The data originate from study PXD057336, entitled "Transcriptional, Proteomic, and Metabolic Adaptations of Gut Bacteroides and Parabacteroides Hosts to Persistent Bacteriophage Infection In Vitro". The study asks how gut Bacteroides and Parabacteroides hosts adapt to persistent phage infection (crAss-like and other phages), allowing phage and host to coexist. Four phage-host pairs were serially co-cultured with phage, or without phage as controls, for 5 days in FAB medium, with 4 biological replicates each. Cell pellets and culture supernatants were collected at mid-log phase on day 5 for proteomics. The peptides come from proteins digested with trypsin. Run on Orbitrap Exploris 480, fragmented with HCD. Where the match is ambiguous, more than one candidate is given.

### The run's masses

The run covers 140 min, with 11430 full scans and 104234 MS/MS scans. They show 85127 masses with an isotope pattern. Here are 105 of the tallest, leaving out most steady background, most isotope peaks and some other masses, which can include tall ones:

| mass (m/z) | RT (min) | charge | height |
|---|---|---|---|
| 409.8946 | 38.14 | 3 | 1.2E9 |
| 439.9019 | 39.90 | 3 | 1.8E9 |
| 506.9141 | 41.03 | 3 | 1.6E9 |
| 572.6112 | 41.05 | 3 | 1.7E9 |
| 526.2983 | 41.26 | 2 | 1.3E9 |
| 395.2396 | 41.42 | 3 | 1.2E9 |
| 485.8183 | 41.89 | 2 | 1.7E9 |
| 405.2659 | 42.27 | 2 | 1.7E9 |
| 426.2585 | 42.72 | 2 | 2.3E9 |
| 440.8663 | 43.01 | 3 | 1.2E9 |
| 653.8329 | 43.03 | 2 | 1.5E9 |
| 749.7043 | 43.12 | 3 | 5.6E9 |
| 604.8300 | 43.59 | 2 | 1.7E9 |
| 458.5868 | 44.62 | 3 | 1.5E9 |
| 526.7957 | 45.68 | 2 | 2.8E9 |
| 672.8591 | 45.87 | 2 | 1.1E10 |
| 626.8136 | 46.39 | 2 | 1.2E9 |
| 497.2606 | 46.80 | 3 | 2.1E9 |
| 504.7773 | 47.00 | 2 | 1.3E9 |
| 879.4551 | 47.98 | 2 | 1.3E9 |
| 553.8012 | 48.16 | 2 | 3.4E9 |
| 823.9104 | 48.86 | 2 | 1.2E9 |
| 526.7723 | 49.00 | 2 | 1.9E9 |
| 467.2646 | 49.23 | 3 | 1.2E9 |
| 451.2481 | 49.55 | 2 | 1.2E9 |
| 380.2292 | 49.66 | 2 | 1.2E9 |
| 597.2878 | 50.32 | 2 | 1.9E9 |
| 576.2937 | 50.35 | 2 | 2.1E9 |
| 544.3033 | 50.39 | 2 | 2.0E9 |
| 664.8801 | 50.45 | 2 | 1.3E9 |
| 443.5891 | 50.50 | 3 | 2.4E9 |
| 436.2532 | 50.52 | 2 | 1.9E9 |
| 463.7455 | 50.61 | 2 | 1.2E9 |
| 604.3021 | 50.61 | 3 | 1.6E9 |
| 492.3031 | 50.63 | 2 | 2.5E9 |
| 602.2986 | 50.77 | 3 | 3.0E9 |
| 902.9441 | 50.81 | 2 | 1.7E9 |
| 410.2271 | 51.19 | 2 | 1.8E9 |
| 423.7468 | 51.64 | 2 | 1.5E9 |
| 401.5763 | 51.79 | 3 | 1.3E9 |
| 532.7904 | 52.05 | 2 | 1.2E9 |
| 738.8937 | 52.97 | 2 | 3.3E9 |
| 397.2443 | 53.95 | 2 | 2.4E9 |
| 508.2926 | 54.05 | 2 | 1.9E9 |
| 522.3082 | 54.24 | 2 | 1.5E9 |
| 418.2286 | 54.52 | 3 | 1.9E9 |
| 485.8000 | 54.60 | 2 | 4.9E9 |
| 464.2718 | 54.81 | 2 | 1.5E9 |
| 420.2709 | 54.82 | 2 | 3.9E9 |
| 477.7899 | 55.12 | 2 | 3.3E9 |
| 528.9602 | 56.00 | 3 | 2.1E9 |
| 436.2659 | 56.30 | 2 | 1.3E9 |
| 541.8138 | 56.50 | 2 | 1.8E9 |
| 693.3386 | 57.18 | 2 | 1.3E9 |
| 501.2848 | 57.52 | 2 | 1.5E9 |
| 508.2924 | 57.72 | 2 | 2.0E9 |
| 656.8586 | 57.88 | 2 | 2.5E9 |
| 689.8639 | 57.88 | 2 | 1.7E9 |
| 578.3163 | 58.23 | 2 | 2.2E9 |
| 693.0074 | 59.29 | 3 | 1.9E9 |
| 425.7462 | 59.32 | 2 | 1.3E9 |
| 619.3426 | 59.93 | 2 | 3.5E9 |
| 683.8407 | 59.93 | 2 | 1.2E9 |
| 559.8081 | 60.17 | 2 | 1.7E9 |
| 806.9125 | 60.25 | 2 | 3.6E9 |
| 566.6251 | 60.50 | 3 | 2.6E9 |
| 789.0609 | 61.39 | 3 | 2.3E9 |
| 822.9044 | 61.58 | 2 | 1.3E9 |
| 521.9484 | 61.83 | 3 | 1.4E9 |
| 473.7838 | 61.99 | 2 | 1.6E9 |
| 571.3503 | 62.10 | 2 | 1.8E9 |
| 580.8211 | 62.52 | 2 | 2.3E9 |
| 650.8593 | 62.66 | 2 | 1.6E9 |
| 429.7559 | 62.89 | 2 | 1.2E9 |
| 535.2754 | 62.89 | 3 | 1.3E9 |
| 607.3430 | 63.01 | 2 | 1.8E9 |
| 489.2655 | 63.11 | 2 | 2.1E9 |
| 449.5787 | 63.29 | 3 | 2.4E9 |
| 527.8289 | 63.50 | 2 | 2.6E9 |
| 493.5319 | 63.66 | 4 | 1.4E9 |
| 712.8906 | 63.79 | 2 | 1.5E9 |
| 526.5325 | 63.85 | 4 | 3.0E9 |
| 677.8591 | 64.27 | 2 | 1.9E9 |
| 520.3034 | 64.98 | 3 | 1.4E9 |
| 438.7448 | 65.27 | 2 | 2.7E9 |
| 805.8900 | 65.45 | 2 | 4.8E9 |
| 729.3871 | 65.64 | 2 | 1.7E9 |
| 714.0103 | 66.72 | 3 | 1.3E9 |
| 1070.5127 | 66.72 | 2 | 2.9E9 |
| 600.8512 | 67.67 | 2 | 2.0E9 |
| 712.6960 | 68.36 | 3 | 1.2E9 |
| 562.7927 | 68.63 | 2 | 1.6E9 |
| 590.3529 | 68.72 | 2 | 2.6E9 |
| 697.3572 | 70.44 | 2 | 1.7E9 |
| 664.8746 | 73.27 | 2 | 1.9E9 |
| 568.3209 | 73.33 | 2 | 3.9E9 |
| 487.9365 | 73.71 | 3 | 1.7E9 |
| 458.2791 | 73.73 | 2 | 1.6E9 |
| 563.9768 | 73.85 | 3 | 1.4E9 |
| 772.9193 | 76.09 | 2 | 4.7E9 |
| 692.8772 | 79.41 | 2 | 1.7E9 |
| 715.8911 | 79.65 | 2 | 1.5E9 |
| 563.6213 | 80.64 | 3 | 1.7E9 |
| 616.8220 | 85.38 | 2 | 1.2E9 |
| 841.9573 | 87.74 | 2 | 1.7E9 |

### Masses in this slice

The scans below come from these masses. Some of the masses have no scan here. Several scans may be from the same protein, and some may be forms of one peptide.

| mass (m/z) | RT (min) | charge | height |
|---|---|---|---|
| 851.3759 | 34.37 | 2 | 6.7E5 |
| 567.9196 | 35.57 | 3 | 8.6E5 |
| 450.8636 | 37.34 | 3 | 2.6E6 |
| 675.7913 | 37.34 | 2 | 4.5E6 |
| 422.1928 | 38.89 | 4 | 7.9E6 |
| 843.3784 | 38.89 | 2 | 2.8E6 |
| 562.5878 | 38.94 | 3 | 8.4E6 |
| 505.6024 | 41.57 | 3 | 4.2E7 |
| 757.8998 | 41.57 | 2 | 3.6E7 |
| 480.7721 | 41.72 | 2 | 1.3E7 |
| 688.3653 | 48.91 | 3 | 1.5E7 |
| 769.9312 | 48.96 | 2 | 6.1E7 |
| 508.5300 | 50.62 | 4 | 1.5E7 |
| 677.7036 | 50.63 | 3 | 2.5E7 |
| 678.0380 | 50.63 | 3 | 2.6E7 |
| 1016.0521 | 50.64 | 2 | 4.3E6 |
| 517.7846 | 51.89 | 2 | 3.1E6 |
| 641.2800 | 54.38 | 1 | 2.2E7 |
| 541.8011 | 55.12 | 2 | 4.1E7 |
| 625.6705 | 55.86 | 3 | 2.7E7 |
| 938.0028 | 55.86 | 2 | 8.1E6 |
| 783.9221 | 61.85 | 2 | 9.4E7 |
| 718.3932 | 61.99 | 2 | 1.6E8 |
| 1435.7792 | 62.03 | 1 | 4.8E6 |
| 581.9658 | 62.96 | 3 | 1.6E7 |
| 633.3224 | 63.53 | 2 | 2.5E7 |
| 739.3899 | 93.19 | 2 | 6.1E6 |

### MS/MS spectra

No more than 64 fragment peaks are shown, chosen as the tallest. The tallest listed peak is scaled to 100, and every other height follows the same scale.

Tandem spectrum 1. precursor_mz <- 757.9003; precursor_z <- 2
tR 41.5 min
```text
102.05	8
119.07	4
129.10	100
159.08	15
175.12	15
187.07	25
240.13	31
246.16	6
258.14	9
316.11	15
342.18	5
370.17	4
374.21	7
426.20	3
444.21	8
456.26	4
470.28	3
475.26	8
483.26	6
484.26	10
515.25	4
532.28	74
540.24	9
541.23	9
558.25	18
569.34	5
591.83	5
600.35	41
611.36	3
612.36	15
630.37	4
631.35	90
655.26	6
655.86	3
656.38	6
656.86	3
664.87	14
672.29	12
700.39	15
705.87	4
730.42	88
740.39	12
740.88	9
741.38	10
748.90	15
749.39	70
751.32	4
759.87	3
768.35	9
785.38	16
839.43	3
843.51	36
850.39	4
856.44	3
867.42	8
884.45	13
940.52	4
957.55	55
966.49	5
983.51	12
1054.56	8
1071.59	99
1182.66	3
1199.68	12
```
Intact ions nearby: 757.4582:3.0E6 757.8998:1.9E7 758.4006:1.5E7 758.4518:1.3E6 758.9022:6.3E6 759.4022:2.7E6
Fragment annotation: 102.05: Imm-E, 159.08: a(2)+, 175.12: y(1)+, 187.07: b(2)+, 240.13: EK-H2O internal, 246.16: y(2)+, 258.14: EK internal, 316.11: b(3)+, 342.18: NNL internal, 374.21: y(3)+, 426.20: b(4)-H2O+, 444.21: b(4)+, 470.28: y(9)-H2O++, 475.26: y(4)+, 483.26: b(9)-H2O++, 515.25: y(5)-NH3+, 532.28: y(5)+, 540.24: b(5)-H2O+, 541.23: b(5)-NH3+, 558.25: b(5)+, 591.83: y(11)-NH3++, 600.35: y(11)++, 631.35: y(6)+, 655.26: b(6)-NH3+, 655.86: y(12)-H2O++, 664.87: y(12)++, 672.29: b(6)+, 700.39: y(13)++, 730.42: y(7)+, 748.90: prec-H2O++, 749.39: prec-NH3++, 768.35: b(7)-NH3+, 785.38: b(7)+, 843.51: y(8)+, 867.42: b(8)-NH3+, 884.45: b(8)+, 940.52: y(9)-NH3+, 957.55: y(9)+, 966.49: b(9)-NH3+, 983.51: b(9)+, 1054.56: y(10)-NH3+, 1071.59: y(10)+, 1182.66: y(11)-NH3+, 1199.68: y(11)+
Assignment: DAEKNNLVVGTQAR
Confidence: near certain
Other possibilities: none found
From: Urocanate hydratase (hutU, A0A412NVN5, Bacteroides intestinalis)

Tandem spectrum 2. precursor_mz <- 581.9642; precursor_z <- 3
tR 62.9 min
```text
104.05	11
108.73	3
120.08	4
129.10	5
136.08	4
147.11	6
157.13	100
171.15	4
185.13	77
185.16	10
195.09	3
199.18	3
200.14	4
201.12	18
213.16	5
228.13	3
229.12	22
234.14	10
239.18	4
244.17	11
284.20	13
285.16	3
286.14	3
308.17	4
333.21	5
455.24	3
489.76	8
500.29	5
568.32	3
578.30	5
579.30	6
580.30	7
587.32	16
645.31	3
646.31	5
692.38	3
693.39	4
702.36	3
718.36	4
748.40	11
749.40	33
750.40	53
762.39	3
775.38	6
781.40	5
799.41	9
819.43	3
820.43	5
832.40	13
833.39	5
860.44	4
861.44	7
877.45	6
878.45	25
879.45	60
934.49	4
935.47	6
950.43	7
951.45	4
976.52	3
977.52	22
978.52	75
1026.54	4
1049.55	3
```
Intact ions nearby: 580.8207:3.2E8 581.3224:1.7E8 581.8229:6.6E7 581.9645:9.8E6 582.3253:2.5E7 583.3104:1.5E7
Fragment annotation: 104.05: Imm-M, 120.08: Imm-F, 129.10: y(1)-H2O+, 147.11: y(1)+, 195.09: b(2)+, 244.17: y(2)+, 285.16: y(6)-H2O++, 308.17: b(3)+, 455.24: b(4)+, 500.29: y(5)+, 568.32: b(5)+, 579.30: b(12)++, 587.32: y(6)+, 718.36: y(7)+, 775.38: y(8)+, 781.40: b(8)-H2O+, 799.41: b(8)+, 832.40: y(9)+, 1026.54: b(11)+
Assignment: GHLFISSGLGGMSGAQPK
Confidence: very likely
Other possibilities: none found
From: Urocanate hydratase (hutU, A0A412NVN5, Bacteroides intestinalis)
Likely co-fragmented peptide: AIVEGINMVSK [z=2] - 185.13: b(2)+, 234.14: y(2)+, 284.20: b(3)+, 333.21: y(3)+, 578.30: y(5)+, 748.40: y(7)+, 877.45: y(8)+, 976.52: y(9)+

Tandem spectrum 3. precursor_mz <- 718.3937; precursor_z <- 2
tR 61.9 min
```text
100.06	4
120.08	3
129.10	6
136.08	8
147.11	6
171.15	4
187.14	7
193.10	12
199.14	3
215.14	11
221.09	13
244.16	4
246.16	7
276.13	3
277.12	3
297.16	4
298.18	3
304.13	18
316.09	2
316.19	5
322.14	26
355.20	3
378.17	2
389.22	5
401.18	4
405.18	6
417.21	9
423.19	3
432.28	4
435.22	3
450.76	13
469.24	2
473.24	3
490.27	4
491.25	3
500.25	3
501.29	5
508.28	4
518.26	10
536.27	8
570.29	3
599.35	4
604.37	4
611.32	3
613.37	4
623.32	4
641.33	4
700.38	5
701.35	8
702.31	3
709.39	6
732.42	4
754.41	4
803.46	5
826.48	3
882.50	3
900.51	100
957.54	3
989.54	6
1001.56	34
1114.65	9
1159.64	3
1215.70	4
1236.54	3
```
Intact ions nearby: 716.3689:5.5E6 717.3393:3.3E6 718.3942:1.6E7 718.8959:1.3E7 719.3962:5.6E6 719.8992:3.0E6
Fragment annotation: 129.10: y(1)-H2O+, 136.08: Imm-Y, 147.11: y(1)+, 187.14: TL-CO internal, 193.10: a(2)+, 215.14: TL internal, 221.09: b(2)+, 297.16: PAQ internal, 298.18: TLT-H2O internal, 304.13: b(3)-H2O+, 316.19: TLT internal, 322.14: b(3)+, 417.21: b(4)-H2O+, 432.28: y(4)+, 435.22: b(4)+, 450.76: y(9)++, 469.24: PAQTA internal, 501.29: y(10)++, 508.28: a(5)+, 518.26: b(5)-H2O+, 536.27: b(5)+, 570.29: PAQTAT internal, 599.35: y(12)-H2O++, 604.37: y(6)+, 709.39: prec-H2O++, 732.42: y(7)+, 803.46: y(8)+, 882.50: y(9)-H2O+, 900.51: y(9)+, 1001.56: y(10)+, 1114.65: y(11)+, 1215.70: y(12)+
Assignment: GYTLTPAQTATALK
Confidence: near certain
Other possibilities: none found
From: Urocanate hydratase (hutU, A0A412NVN5, Bacteroides intestinalis)

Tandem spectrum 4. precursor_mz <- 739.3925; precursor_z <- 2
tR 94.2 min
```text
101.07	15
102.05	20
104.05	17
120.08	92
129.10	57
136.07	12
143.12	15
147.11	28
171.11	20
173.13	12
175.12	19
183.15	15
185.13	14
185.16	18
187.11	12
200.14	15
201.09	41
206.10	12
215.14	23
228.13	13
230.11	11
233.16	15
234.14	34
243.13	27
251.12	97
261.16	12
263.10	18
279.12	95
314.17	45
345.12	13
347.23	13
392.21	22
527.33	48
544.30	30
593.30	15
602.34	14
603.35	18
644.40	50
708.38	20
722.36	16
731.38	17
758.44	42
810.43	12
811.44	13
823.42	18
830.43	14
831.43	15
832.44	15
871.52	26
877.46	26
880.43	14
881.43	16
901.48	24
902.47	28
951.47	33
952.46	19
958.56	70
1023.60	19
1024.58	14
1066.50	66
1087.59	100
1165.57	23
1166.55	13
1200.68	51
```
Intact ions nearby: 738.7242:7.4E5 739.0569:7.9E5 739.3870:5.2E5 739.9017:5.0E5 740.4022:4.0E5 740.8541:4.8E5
Fragment annotation: none made
Assignment: unidentified
A peptide near this m/z would explain some peaks: MFLESINPSLISK [z=2] - 147.11: y(1)+, 234.14: y(2)+, 279.12: b(2)+, 347.23: y(3)+, 644.40: y(6)+, 758.44: y(7)+, 871.52: y(8)+, 958.56: y(9)+, 1087.59: y(10)+, 1200.68: y(11)+

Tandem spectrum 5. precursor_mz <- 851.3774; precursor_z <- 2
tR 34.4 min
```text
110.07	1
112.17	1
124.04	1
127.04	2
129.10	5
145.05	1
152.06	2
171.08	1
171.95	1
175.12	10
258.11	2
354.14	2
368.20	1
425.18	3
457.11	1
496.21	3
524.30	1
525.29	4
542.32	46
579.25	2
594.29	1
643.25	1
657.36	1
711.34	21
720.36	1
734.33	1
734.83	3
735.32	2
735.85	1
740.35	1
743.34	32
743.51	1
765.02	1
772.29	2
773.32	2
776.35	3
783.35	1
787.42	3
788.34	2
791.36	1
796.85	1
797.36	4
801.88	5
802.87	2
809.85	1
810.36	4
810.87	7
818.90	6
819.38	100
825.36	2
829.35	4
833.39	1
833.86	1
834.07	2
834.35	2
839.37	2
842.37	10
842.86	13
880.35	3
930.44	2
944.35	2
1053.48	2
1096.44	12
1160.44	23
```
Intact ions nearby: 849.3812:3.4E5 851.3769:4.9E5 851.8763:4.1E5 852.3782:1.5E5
Fragment annotation: 110.07: Imm-H, 175.12: y(1)+, 354.14: b(3)+, 368.20: PNR internal, 425.18: b(4)+, 496.21: b(5)+, 524.30: y(4)-H2O+, 525.29: y(4)-NH3+, 542.32: y(4)+, 579.25: b(6)-CH4SO+, 643.25: b(6)+, 711.34: y(12)-CH4SO++, 734.33: y(12)-H2O++, 734.83: y(12)-NH3++, 743.34: y(12)++, 772.29: b(7)+, 819.38: prec-CH4SO++, 842.37: prec-H2O++, 842.86: prec-NH3++, 930.44: y(7)+, 1160.44: b(10)+
Assignment: TDHAAM[Oxidation]EC[Carbamidomethyl]IDPNRR
Confidence: near certain
Other possibilities: none found
From: Urocanate hydratase (hutU, A0A412NVN5, Bacteroides intestinalis)

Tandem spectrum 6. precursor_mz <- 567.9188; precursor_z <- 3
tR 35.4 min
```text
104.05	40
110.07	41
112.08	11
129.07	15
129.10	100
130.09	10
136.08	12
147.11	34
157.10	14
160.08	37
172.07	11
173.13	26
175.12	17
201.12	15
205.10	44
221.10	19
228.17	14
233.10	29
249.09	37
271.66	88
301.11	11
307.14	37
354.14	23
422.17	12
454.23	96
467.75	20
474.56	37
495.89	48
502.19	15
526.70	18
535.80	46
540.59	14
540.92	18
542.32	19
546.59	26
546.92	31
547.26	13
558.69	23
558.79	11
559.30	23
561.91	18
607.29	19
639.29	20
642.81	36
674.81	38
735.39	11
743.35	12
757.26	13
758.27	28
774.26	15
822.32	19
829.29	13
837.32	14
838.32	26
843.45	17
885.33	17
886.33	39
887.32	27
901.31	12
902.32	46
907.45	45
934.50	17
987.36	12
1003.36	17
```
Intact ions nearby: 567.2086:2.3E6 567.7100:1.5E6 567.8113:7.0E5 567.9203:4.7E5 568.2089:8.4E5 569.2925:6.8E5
Same neutral mass as scan 5, at another charge. The peaks in common include that scan's b(3)+, y(1)+, y(4)+ and y(12)++.
Fragment annotation: 104.05: Imm-M, 110.07: Imm-H, 175.12: y(1)+, 271.66: y(4)++, 354.14: b(3)+, 495.89: y(12)+++, 542.32: y(4)+, 546.59: prec-CH4SO+++, 546.92: prec-CH4SO+++ iso1, 561.91: prec-H2O+++, 607.29: y(10)-CH4SO++, 639.29: y(10)++, 642.81: y(11)-CH4SO++, 674.81: y(11)++, 743.35: y(12)++
Assignment: TDHAAM[Oxidation]EC[Carbamidomethyl]IDPNRR
Confidence: very likely
Other possibilities: none found
From: Urocanate hydratase (hutU, A0A412NVN5, Bacteroides intestinalis)

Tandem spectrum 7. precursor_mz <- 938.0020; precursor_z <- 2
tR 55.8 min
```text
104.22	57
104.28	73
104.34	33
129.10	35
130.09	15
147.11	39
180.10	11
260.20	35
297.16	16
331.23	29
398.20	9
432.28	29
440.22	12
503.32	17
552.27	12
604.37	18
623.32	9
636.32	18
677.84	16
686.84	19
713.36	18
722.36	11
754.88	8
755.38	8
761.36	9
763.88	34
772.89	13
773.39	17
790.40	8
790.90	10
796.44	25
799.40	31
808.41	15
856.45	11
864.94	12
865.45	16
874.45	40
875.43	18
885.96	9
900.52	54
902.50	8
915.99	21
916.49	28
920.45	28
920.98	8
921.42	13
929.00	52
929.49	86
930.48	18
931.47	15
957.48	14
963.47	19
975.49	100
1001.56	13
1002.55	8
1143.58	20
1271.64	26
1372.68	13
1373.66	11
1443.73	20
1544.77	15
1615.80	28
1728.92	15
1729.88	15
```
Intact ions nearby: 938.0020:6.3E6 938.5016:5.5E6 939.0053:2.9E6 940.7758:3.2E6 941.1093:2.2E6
Relative to scan 3, this peptide measures about 439.22 Da heavier. The peaks in common include scan 3's y(1)+, y(4)+, y(6)+, y(9)+ and y(10)+. Shifted by that mass: scan 3's b(3)+ to 761.36 (b(7)+ here), b(4)+ to 874.45 (b(8)+ here), b(5)+ to 975.49 (b(9)+ here).
Fragment annotation: 129.10: y(1)-H2O+, 130.09: y(1)-NH3+, 147.11: y(1)+, 260.20: y(2)+, 297.16: PAQ internal, 331.23: y(3)+, 398.20: TPAQ internal, 432.28: y(4)+, 440.22: b(4)+, 503.32: y(5)+, 604.37: y(6)+, 636.32: b(12)++, 677.84: b(13)-H2O++, 686.84: b(13)++, 713.36: b(14)-H2O++, 722.36: b(14)++, 761.36: b(7)+, 763.88: b(15)-H2O++, 772.89: b(15)++, 773.39: b(15)++ iso1, 796.44: y(15)++, 799.40: b(16)-H2O++, 808.41: b(16)++, 864.94: b(17)++, 874.45: b(8)+, 900.52: y(9)+, 929.00: prec-H2O++, 929.49: prec-NH3++, 957.48: b(9)-H2O+, 975.49: b(9)+, 1001.56: y(10)+, 1143.58: b(11)+, 1271.64: b(12)+, 1372.68: b(13)+, 1443.73: b(14)+, 1544.77: b(15)+, 1615.80: b(16)+, 1728.92: b(17)+
Assignment: APDRGYTLTPAQTATALK
Confidence: near certain
Other possibilities: none found
From: Urocanate hydratase (hutU, A0A412NVN5, Bacteroides intestinalis)

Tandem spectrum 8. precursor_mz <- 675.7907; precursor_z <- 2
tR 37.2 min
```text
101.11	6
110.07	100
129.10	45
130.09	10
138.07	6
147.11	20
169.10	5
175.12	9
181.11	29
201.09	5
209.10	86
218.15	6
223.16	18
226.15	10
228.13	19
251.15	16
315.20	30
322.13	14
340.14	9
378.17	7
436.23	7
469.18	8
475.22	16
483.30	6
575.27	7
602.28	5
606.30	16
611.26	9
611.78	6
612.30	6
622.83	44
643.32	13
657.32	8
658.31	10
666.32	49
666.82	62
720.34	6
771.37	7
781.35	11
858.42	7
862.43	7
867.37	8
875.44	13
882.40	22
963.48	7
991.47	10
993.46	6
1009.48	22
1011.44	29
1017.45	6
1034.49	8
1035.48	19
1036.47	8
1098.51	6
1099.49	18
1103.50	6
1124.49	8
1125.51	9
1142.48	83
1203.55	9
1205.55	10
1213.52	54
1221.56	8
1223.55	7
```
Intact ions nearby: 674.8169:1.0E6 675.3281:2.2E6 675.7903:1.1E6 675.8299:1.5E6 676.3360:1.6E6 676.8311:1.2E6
Fragment annotation: 110.07: Imm-H, 175.12: y(1)+, 181.11: a(2)+, 209.10: b(2)+, 322.13: b(3)-H2O+, 340.14: b(3)+, 436.23: y(3)+, 469.18: b(4)+, 781.35: y(6)+, 882.40: y(7)+, 1011.44: y(8)+, 1142.48: y(9)+, 1213.52: y(10)+
Assignment: HAMETSEEFNR
Confidence: near certain
Other possibilities: none found
From: Urocanate hydratase (hutU, A0A412NVN5, Bacteroides intestinalis)

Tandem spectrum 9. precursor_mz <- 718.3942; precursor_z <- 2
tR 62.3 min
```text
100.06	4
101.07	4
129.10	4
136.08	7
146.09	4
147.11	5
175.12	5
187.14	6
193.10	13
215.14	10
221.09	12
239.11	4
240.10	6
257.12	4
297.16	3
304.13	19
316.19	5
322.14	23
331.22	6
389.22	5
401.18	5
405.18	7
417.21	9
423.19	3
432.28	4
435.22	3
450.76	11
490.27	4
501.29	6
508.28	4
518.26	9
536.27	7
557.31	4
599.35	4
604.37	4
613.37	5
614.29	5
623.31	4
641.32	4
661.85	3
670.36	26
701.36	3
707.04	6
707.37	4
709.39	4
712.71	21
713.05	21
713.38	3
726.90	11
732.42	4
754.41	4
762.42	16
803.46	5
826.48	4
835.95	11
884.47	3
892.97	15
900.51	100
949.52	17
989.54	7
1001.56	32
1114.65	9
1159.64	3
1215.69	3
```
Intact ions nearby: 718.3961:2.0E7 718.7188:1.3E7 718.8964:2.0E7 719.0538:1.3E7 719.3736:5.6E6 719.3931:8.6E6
Same precursor as scan 3 and at about the same time. Shared peaks include that scan's y(7)+, y(8)+, y(9)+, y(9)++, y(10)+, y(10)++, y(11)+ and y(12)+.
Fragment annotation: 101.07: Imm-Q, 129.10: y(1)-H2O+, 136.08: Imm-Y, 147.11: y(1)+, 187.14: TL-CO internal, 193.10: a(2)+, 215.14: TL internal, 221.09: b(2)+, 297.16: PAQ internal, 304.13: b(3)-H2O+, 316.19: TLT internal, 322.14: b(3)+, 417.21: b(4)-H2O+, 432.28: y(4)+, 435.22: b(4)+, 450.76: y(9)++, 501.29: y(10)++, 508.28: a(5)+, 518.26: b(5)-H2O+, 536.27: b(5)+, 599.35: y(12)-H2O++, 604.37: y(6)+, 709.39: prec-H2O++, 732.42: y(7)+, 803.46: y(8)+, 900.51: y(9)+, 1001.56: y(10)+, 1114.65: y(11)+, 1215.69: y(12)+
Assignment: GYTLTPAQTATALK
Confidence: near certain
Other possibilities: none found
From: Urocanate hydratase (hutU, A0A412NVN5, Bacteroides intestinalis)

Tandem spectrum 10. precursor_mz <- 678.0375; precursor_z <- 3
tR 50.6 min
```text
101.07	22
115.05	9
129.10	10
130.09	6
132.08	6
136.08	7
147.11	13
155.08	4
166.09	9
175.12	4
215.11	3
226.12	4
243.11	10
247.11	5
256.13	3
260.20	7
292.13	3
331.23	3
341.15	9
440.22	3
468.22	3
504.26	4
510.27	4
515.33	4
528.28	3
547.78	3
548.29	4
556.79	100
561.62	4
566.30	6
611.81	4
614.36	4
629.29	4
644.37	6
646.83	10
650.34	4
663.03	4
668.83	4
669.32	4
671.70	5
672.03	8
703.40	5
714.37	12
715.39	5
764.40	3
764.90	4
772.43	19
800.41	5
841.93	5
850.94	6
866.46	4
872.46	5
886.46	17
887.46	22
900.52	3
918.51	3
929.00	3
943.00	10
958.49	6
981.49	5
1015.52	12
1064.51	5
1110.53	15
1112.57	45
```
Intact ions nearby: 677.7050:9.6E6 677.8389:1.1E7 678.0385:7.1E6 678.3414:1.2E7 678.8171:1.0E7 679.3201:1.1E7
Fragment annotation: 101.07: Imm-Q, 129.10: y(1)-H2O+, 130.09: y(1)-NH3+, 136.08: Imm-Y, 147.11: y(1)+, 260.20: y(2)+, 331.23: y(3)+, 440.22: b(4)+, 566.30: b(10)++, 650.34: b(12)++, 671.70: prec-H2O+++, 672.03: prec-NH3+++, 714.37: b(13)++, 764.90: b(14)++, 800.41: b(15)++, 841.93: b(16)-H2O++, 850.94: b(16)++, 886.46: b(17)++, 900.52: y(9)+, 929.00: y(18)-H2O++, 943.00: b(18)++
Assignment: RAPDRGYTLTPAQTATALK with an M+1 precursor
Confidence: near certain
Other possibilities: none found
From: Urocanate hydratase (hutU, A0A412NVN5, Bacteroides intestinalis)

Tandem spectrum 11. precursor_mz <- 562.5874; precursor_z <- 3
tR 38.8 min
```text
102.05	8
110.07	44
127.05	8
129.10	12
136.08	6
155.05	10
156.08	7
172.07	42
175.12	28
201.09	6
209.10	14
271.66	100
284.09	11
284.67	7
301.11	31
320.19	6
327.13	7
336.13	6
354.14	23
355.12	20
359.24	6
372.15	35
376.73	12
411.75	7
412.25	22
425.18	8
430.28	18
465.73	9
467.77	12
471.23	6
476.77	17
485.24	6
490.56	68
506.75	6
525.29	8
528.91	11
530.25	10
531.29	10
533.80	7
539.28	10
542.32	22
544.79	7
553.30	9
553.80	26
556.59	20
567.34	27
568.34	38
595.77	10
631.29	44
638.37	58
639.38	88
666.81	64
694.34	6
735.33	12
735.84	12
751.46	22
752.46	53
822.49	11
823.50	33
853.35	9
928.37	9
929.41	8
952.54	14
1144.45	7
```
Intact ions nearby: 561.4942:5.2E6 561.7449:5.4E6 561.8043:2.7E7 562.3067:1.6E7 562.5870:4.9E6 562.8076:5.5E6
Against scan 6, this peptide measures about 15.99 Da lighter. The peaks in common include that scan's b(3)+, y(1)+, y(4)+ and y(4)++. Moved by the same mass, divided by the ion's charge: scan 6's y(10)++ to 631.29, y(11)++ to 666.81, y(12)++ to 735.33, y(12)+++ to 490.56.
Fragment annotation: 102.05: Imm-E, 110.07: Imm-H, 175.12: y(1)+, 271.66: y(4)++, 327.13: DPN internal, 336.13: b(3)-H2O+, 354.14: b(3)+, 425.18: b(4)+, 465.73: y(7)++, 490.56: y(12)+++, 525.29: y(4)-NH3+, 528.91: y(13)+++, 530.25: y(8)++, 542.32: y(4)+, 556.59: prec-H2O+++, 595.77: y(9)++, 631.29: y(10)++, 666.81: y(11)++, 735.33: y(12)++, 735.84: y(12)++ iso1, 1144.45: b(10)+
Assignment: TDHAAMEC[Carbamidomethyl]IDPNRR
Confidence: near certain
Other possibilities: none found
From: Urocanate hydratase (hutU, A0A412NVN5, Bacteroides intestinalis)
Likely co-fragmented peptide: GNEAIAHAAIR [z=2] - 172.07: b(2)+, 301.11: b(3)+, 359.24: y(3)+, 372.15: b(4)+, 430.28: y(4)+, 485.24: b(5)+, 567.34: y(5)+, 638.37: y(6)+, 751.46: y(7)+, 822.49: y(8)+

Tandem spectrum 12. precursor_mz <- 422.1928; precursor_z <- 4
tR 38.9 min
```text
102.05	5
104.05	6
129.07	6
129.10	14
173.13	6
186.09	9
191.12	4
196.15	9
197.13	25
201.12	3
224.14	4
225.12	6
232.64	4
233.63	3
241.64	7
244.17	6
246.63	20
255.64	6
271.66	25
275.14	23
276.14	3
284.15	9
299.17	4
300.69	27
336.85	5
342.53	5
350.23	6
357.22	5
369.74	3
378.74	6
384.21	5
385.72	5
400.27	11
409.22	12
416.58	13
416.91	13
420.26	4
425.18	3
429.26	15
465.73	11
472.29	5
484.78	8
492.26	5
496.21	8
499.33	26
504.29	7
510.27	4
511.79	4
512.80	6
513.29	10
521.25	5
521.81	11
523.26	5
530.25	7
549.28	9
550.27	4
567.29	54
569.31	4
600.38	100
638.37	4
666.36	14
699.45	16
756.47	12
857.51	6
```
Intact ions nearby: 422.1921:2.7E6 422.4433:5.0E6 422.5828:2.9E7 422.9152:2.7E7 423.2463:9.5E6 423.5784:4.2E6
Same neutral mass as scan 11, in a different charge state and at about the same time. Recurring here: that scan's b(4)+, y(4)++, y(7)++ and y(8)++.
Fragment annotation: 102.05: Imm-E, 104.05: Imm-M, 271.66: y(4)++, 385.72: y(6)++, 425.18: b(4)+, 465.73: y(7)++, 496.21: b(5)+, 521.25: y(8)-H2O++, 530.25: y(8)++
Assignment: TDHAAMEC[Carbamidomethyl]IDPNRR
Confidence: very likely
Other possibilities: none found
From: Urocanate hydratase (hutU, A0A412NVN5, Bacteroides intestinalis)

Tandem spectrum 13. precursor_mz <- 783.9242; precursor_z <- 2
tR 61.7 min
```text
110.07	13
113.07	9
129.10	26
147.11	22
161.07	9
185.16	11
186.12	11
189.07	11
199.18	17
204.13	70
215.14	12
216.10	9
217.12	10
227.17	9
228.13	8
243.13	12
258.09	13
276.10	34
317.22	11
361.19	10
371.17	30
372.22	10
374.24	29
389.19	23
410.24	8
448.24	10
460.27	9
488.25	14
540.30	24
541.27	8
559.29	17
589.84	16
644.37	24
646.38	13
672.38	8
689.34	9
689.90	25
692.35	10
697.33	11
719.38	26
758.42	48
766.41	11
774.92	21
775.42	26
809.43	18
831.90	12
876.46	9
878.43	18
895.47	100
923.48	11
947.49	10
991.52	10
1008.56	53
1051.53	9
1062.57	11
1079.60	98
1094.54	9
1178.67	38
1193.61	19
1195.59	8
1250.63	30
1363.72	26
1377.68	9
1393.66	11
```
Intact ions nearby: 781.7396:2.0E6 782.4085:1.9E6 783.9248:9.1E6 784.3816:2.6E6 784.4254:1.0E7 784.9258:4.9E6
Fragment annotation: 110.07: Imm-H, 129.10: y(1)-H2O+, 147.11: y(1)+, 161.07: a(2)+, 186.12: y(2)-H2O+, 189.07: b(2)+, 204.13: y(2)+, 228.13: GIG internal, 258.09: b(3)-H2O+, 276.10: b(3)+, 317.22: y(3)+, 361.19: a(4)+, 371.17: b(4)-H2O+, 374.24: y(4)+, 389.19: b(4)+, 448.24: y(10)++, 488.25: b(5)+, 540.30: y(12)++, 559.29: b(6)+, 589.84: y(13)++, 644.37: y(8)+, 646.38: y(14)++, 672.38: b(7)+, 689.90: y(15)++, 758.42: y(9)+, 774.92: prec-H2O++, 775.42: prec-NH3++, 809.43: b(8)+, 895.47: y(10)+, 923.48: b(9)+, 1008.56: y(11)+, 1062.57: y(12)-NH3+, 1079.60: y(12)+, 1094.54: b(12)+, 1178.67: y(13)+, 1193.61: b(13)+, 1250.63: b(14)+, 1363.72: b(15)+
Assignment: GMSLVALHNGGGVGIGK
Confidence: very likely
Other possibilities: none found
From: Urocanate hydratase (hutU, A0A412NVN5, Bacteroides intestinalis)

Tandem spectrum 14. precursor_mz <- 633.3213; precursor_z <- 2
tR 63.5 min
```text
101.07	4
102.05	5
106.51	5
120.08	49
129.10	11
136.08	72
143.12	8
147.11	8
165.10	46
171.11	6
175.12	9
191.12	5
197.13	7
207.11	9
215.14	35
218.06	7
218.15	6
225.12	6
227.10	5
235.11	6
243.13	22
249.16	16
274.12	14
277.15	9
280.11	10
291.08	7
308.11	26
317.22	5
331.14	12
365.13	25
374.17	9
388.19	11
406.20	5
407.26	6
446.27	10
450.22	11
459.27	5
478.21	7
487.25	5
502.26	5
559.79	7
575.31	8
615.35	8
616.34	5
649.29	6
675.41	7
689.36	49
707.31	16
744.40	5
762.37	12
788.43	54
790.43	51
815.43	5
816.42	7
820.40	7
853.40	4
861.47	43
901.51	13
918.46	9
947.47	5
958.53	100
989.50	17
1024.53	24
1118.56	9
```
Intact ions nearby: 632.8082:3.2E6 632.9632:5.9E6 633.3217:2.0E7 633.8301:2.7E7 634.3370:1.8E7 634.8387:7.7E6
Fragment annotation: 102.05: Imm-E, 120.08: Imm-F, 175.12: y(1)+, 280.11: a(2)+, 308.11: b(2)+, 331.14: C[Carbamidomethyl]GL internal, 365.13: b(3)+, 446.27: y(4)+, 450.22: a(4)+, 478.21: b(4)+, 559.79: y(10)++, 575.31: y(5)+, 689.36: y(6)+, 788.43: y(7)+, 901.51: y(8)+, 958.53: y(9)+, 1118.56: y(10)+
Assignment: FC[Carbamidomethyl]GLVNESLAR
Confidence: near certain
Other possibilities: none found
From: Urocanate hydratase (hutU, A0A412NVN5, Bacteroides intestinalis)

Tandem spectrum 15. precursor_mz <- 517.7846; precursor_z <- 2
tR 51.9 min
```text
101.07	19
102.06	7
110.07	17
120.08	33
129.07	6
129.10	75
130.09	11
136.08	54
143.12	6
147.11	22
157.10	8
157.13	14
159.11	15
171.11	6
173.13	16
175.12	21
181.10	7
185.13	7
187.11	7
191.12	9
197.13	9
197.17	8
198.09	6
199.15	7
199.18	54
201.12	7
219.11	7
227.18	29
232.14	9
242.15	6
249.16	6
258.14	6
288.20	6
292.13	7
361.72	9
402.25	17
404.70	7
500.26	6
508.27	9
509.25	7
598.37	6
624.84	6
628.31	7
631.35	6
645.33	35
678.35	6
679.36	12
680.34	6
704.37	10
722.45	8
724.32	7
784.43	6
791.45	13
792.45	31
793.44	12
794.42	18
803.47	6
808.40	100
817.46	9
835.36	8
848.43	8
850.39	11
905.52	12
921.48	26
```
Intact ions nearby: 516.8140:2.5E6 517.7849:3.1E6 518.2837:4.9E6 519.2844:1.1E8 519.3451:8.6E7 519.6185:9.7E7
Fragment annotation: 101.07: Imm-Q, 136.08: Imm-Y, 175.12: y(1)+, 199.18: a(2)+, 227.18: b(2)+, 232.14: y(2)+, 402.25: y(4)+, 404.70: y(7)++, 628.31: y(6)-NH3+, 645.33: y(6)+, 808.40: y(7)+, 921.48: y(8)+
Assignment: ILYQDAVGR
Confidence: near certain
Other possibilities: none found
From: Urocanate hydratase (hutU, A0A412NVN5, Bacteroides intestinalis)

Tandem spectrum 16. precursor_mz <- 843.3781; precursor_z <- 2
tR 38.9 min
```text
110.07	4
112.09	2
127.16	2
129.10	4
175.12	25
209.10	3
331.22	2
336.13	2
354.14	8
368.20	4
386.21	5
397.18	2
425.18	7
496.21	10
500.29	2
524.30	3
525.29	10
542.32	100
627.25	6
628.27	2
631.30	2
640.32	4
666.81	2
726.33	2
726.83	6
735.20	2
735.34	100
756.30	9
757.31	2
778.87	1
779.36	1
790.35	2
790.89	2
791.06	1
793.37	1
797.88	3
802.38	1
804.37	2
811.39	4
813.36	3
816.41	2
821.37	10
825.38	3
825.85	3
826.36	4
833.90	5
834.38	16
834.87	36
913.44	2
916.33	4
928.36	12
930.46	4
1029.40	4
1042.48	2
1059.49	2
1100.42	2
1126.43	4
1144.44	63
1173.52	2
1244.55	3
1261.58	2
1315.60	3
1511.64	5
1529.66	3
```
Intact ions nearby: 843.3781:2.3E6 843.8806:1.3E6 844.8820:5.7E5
Same neutral mass as scan 11, at another charge and at about the same time. Recurring here: that scan's b(3)+, b(4)+, b(10)+, y(1)+, y(4)+, y(10)++, y(11)++ and y(12)++.
Fragment annotation: 110.07: Imm-H, 112.09: Imm-R-NH3, 175.12: y(1)+, 209.10: HA internal, 331.22: y(2)+, 336.13: b(3)-H2O+, 354.14: b(3)+, 368.20: PNR internal, 397.18: a(4)+, 425.18: b(4)+, 496.21: b(5)+, 524.30: y(4)-H2O+, 525.29: y(4)-NH3+, 542.32: y(4)+, 627.25: b(6)+, 631.30: y(10)++, 640.32: y(5)-NH3+, 666.81: y(11)++, 726.33: y(12)-H2O++, 726.83: y(12)-NH3++, 735.34: y(12)++, 756.30: b(7)+, 834.38: prec-H2O++, 834.87: prec-NH3++, 913.44: y(7)-NH3+, 916.33: b(8)+, 930.46: y(7)+, 1029.40: b(9)+, 1042.48: y(8)-NH3+, 1059.49: y(8)+, 1126.43: b(10)-H2O+, 1144.44: b(10)+, 1173.52: y(9)-NH3+, 1244.55: y(10)-NH3+, 1261.58: y(10)+, 1315.60: y(11)-NH3+, 1511.64: b(13)+
Assignment: TDHAAMEC[Carbamidomethyl]IDPNRR
Confidence: near certain
Other possibilities: none found
From: Urocanate hydratase (hutU, A0A412NVN5, Bacteroides intestinalis)

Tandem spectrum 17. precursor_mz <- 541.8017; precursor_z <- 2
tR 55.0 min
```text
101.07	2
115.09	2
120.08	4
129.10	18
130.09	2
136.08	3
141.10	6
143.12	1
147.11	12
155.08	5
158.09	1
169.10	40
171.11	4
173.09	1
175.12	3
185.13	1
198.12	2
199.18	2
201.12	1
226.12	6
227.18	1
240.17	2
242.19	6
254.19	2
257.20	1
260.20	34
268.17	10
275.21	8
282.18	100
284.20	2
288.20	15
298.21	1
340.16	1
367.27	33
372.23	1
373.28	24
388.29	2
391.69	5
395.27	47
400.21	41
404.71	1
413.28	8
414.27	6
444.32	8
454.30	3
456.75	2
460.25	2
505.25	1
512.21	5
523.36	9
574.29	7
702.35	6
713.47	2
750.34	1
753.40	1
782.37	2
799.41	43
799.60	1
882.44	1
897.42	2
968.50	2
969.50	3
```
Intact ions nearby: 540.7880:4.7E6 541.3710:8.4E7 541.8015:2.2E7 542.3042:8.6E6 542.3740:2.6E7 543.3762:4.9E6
Fragment annotation: 101.07: Imm-Q, 143.12: a(2)+, 158.09: y(1)-NH3+, 171.11: b(2)+, 175.12: y(1)+, 268.17: GIP internal, 284.20: b(3)+, 288.20: y(2)+, 340.16: PQN internal, 391.69: y(7)-NH3++, 400.21: y(7)++, 456.75: y(8)++, 460.25: y(4)+, 512.21: PQNGD internal, 574.29: y(5)+, 702.35: y(6)+, 782.37: y(7)-NH3+, 799.41: y(7)+
Assignment: LGIPQNGDLR
Confidence: near certain
Other possibilities: none found
From: Urocanate hydratase (hutU, A0A412NVN5, Bacteroides intestinalis)

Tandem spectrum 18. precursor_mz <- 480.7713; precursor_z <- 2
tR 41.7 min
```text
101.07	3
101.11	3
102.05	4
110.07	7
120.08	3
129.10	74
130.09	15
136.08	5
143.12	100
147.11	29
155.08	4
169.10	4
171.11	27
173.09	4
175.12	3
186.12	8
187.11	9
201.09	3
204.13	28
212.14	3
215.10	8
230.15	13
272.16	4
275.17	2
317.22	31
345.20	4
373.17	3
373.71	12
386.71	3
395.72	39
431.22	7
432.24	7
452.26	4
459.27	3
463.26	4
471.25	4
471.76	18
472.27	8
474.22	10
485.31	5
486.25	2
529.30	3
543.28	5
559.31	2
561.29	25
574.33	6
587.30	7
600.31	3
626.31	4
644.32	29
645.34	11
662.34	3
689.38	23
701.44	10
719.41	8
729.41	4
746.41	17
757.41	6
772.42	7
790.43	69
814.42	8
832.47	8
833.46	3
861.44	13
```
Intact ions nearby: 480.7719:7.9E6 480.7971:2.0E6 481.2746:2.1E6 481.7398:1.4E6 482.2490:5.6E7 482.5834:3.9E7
Fragment annotation: none made
Assignment: no peptide assigned

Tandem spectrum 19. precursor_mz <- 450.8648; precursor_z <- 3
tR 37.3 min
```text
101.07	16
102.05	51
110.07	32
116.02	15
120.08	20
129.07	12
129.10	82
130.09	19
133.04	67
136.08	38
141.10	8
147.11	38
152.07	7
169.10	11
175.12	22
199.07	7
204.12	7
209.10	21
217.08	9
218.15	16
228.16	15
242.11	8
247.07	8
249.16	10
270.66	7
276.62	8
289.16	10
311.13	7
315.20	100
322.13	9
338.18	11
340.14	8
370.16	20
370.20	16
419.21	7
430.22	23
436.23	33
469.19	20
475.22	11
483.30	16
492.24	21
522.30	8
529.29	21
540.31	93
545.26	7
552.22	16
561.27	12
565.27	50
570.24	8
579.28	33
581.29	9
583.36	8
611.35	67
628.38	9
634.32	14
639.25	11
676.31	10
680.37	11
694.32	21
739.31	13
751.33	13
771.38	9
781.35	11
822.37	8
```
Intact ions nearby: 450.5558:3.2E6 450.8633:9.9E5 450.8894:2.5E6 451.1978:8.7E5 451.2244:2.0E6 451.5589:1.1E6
The same neutral mass as scan 8, at another charge and at about the same time. Shared peaks include scan 8's b(2)+, b(3)+, b(4)+, y(1)+, y(3)+ and y(6)+.
Fragment annotation: 102.05: Imm-E, 110.07: Imm-H, 120.08: Imm-F, 175.12: y(1)+, 209.10: b(2)+, 276.62: b(5)-H2O++, 289.16: y(2)+, 322.13: b(3)-H2O+, 340.14: b(3)+, 419.21: y(3)-NH3+, 436.23: y(3)+, 469.19: b(4)+, 552.22: b(5)-H2O+, 565.27: y(4)+, 570.24: b(5)+, 676.31: y(5)-H2O+, 694.32: y(5)+, 781.35: y(6)+
Assignment: HAMETSEEFNR
Confidence: near certain
Other possibilities: none found
From: Urocanate hydratase (hutU, A0A412NVN5, Bacteroides intestinalis)

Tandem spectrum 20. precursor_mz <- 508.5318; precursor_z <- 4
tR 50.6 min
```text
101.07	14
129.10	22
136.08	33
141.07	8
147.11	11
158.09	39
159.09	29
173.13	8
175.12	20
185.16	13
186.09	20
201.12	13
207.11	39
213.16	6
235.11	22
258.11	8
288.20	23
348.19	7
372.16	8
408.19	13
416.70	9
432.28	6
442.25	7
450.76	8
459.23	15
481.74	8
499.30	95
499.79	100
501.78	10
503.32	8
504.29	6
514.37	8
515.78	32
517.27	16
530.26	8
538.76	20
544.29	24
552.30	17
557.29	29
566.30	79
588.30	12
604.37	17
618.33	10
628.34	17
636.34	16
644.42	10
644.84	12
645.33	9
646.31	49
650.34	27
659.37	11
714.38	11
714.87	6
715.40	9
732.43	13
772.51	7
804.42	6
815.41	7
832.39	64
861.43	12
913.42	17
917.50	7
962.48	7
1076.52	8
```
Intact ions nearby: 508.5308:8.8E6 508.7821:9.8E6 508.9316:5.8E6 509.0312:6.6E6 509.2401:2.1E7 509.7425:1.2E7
Compared with scan 7, this peptide measures about 156.11 Da heavier. The peaks in common include that scan's y(1)+, y(4)+, y(5)+ and y(6)+.
Fragment annotation: 101.07: Imm-Q, 129.10: y(1)-H2O+, 136.08: Imm-Y, 147.11: y(1)+, 432.28: y(4)+, 442.25: y(9)-NH3++, 450.76: y(9)++, 459.23: b(8)++, 503.32: y(5)+, 515.78: b(9)++, 557.29: b(10)-H2O++, 566.30: b(10)++, 604.37: y(6)+, 650.34: b(12)++, 715.40: y(7)-NH3+, 732.43: y(7)+
Assignment: RAPDRGYTLTPAQTATALK
Confidence: very likely
Other possibilities: none found
From: Urocanate hydratase (hutU, A0A412NVN5, Bacteroides intestinalis)
Likely co-fragmented peptide: AYLVNTGWNGSGKR [z=3] - 175.12: y(1)+, 235.11: b(2)+, 348.19: b(3)+, 504.29: y(5)+, 618.33: y(6)+, 804.42: y(7)+, 861.43: y(8)+, 962.48: y(9)+, 1076.52: b(10)+

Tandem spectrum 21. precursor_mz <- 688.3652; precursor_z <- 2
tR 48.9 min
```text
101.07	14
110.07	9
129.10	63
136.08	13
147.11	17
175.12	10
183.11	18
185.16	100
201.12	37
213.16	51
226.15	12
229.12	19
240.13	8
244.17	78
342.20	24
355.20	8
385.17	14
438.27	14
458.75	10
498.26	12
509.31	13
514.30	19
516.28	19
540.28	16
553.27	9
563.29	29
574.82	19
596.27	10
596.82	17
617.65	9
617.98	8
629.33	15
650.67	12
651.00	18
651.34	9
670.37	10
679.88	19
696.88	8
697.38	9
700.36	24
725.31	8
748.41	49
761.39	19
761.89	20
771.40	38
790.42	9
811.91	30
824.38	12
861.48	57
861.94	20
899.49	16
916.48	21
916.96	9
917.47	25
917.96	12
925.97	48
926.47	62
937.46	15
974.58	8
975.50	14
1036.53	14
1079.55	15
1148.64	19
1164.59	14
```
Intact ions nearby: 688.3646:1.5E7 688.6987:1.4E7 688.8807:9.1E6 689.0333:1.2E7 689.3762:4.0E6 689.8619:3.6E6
Fragment annotation: 101.07: Imm-Q, 129.10: y(1)-H2O+, 147.11: y(1)+, 514.30: y(10)-H2O++, 629.33: y(13)-NH3++, 748.41: y(7)+, 861.48: y(8)+, 899.49: b(10)+
Assignment: TGDGLALAISQAMK
Confidence: toss-up
Other possibilities: none found
From: Beta-ACP synthase (K0H07_05715, A0AAW4Z6D9, Bacteroides thetaiotaomicron), if the peptide is right
Likely co-fragmented peptide: IVEVTHEEVQKAADAAQPK [z=3] - 213.16: b(2)+, 244.17: y(2)+, 342.20: b(3)+, 700.36: y(7)+, 771.40: y(8)+, 937.46: b(8)+, 1036.53: b(9)+, 1164.59: b(10)+

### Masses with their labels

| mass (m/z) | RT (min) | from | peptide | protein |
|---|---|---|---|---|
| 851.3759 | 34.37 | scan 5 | TDHAAM[Oxidation]EC[Carbamidomethyl]IDPNRR | hutU |
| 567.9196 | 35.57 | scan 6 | TDHAAM[Oxidation]EC[Carbamidomethyl]IDPNRR | hutU |
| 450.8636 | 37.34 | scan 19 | HAMETSEEFNR | hutU |
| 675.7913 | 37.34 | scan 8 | HAMETSEEFNR | hutU |
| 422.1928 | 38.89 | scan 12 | TDHAAMEC[Carbamidomethyl]IDPNRR | hutU |
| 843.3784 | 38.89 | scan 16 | TDHAAMEC[Carbamidomethyl]IDPNRR | hutU |
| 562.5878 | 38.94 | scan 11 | TDHAAMEC[Carbamidomethyl]IDPNRR | hutU |
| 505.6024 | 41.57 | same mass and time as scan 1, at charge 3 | DAEKNNLVVGTQAR | hutU |
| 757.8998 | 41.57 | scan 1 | DAEKNNLVVGTQAR | hutU |
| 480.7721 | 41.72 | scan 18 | unassigned | - |
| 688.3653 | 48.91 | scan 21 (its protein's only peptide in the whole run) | TGDGLALAISQAMK (uncertain) | Beta-ACP synthase (A0AAW4Z6D9), if the peptide is right (rests on one peptide) |
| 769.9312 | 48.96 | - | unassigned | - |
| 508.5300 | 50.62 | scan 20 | RAPDRGYTLTPAQTATALK | hutU |
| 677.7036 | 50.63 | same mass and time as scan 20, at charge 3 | RAPDRGYTLTPAQTATALK | hutU |
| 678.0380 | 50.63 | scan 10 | RAPDRGYTLTPAQTATALK with an M+1 precursor | hutU |
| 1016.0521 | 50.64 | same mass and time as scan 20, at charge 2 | RAPDRGYTLTPAQTATALK | hutU |
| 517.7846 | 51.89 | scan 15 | ILYQDAVGR | hutU |
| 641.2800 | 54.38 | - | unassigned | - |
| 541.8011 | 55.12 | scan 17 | LGIPQNGDLR | hutU |
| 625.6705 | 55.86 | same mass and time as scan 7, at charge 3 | APDRGYTLTPAQTATALK | hutU |
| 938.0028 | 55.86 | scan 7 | APDRGYTLTPAQTATALK | hutU |
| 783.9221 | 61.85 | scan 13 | GMSLVALHNGGGVGIGK | hutU |
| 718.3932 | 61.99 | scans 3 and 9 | GYTLTPAQTATALK | hutU |
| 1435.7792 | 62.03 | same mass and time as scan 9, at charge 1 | GYTLTPAQTATALK | hutU |
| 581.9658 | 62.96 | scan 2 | GHLFISSGLGGMSGAQPK | hutU |
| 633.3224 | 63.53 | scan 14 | FC[Carbamidomethyl]GLVNESLAR | hutU |
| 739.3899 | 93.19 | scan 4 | unassigned | - |

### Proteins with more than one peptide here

- Scans 1, 2, 3, 5, 6, 7, 8, 9, 10, 11, 12, 13, 14, 15, 16, 17, 19 and 20: 11 peptides of Urocanate hydratase (hutU, A0A412NVN5, Bacteroides intestinalis). These scans cover residues 21-39, 227-254, 366-376, 457-470, 482-504, 567-583 and 625-635 of its 658 residues.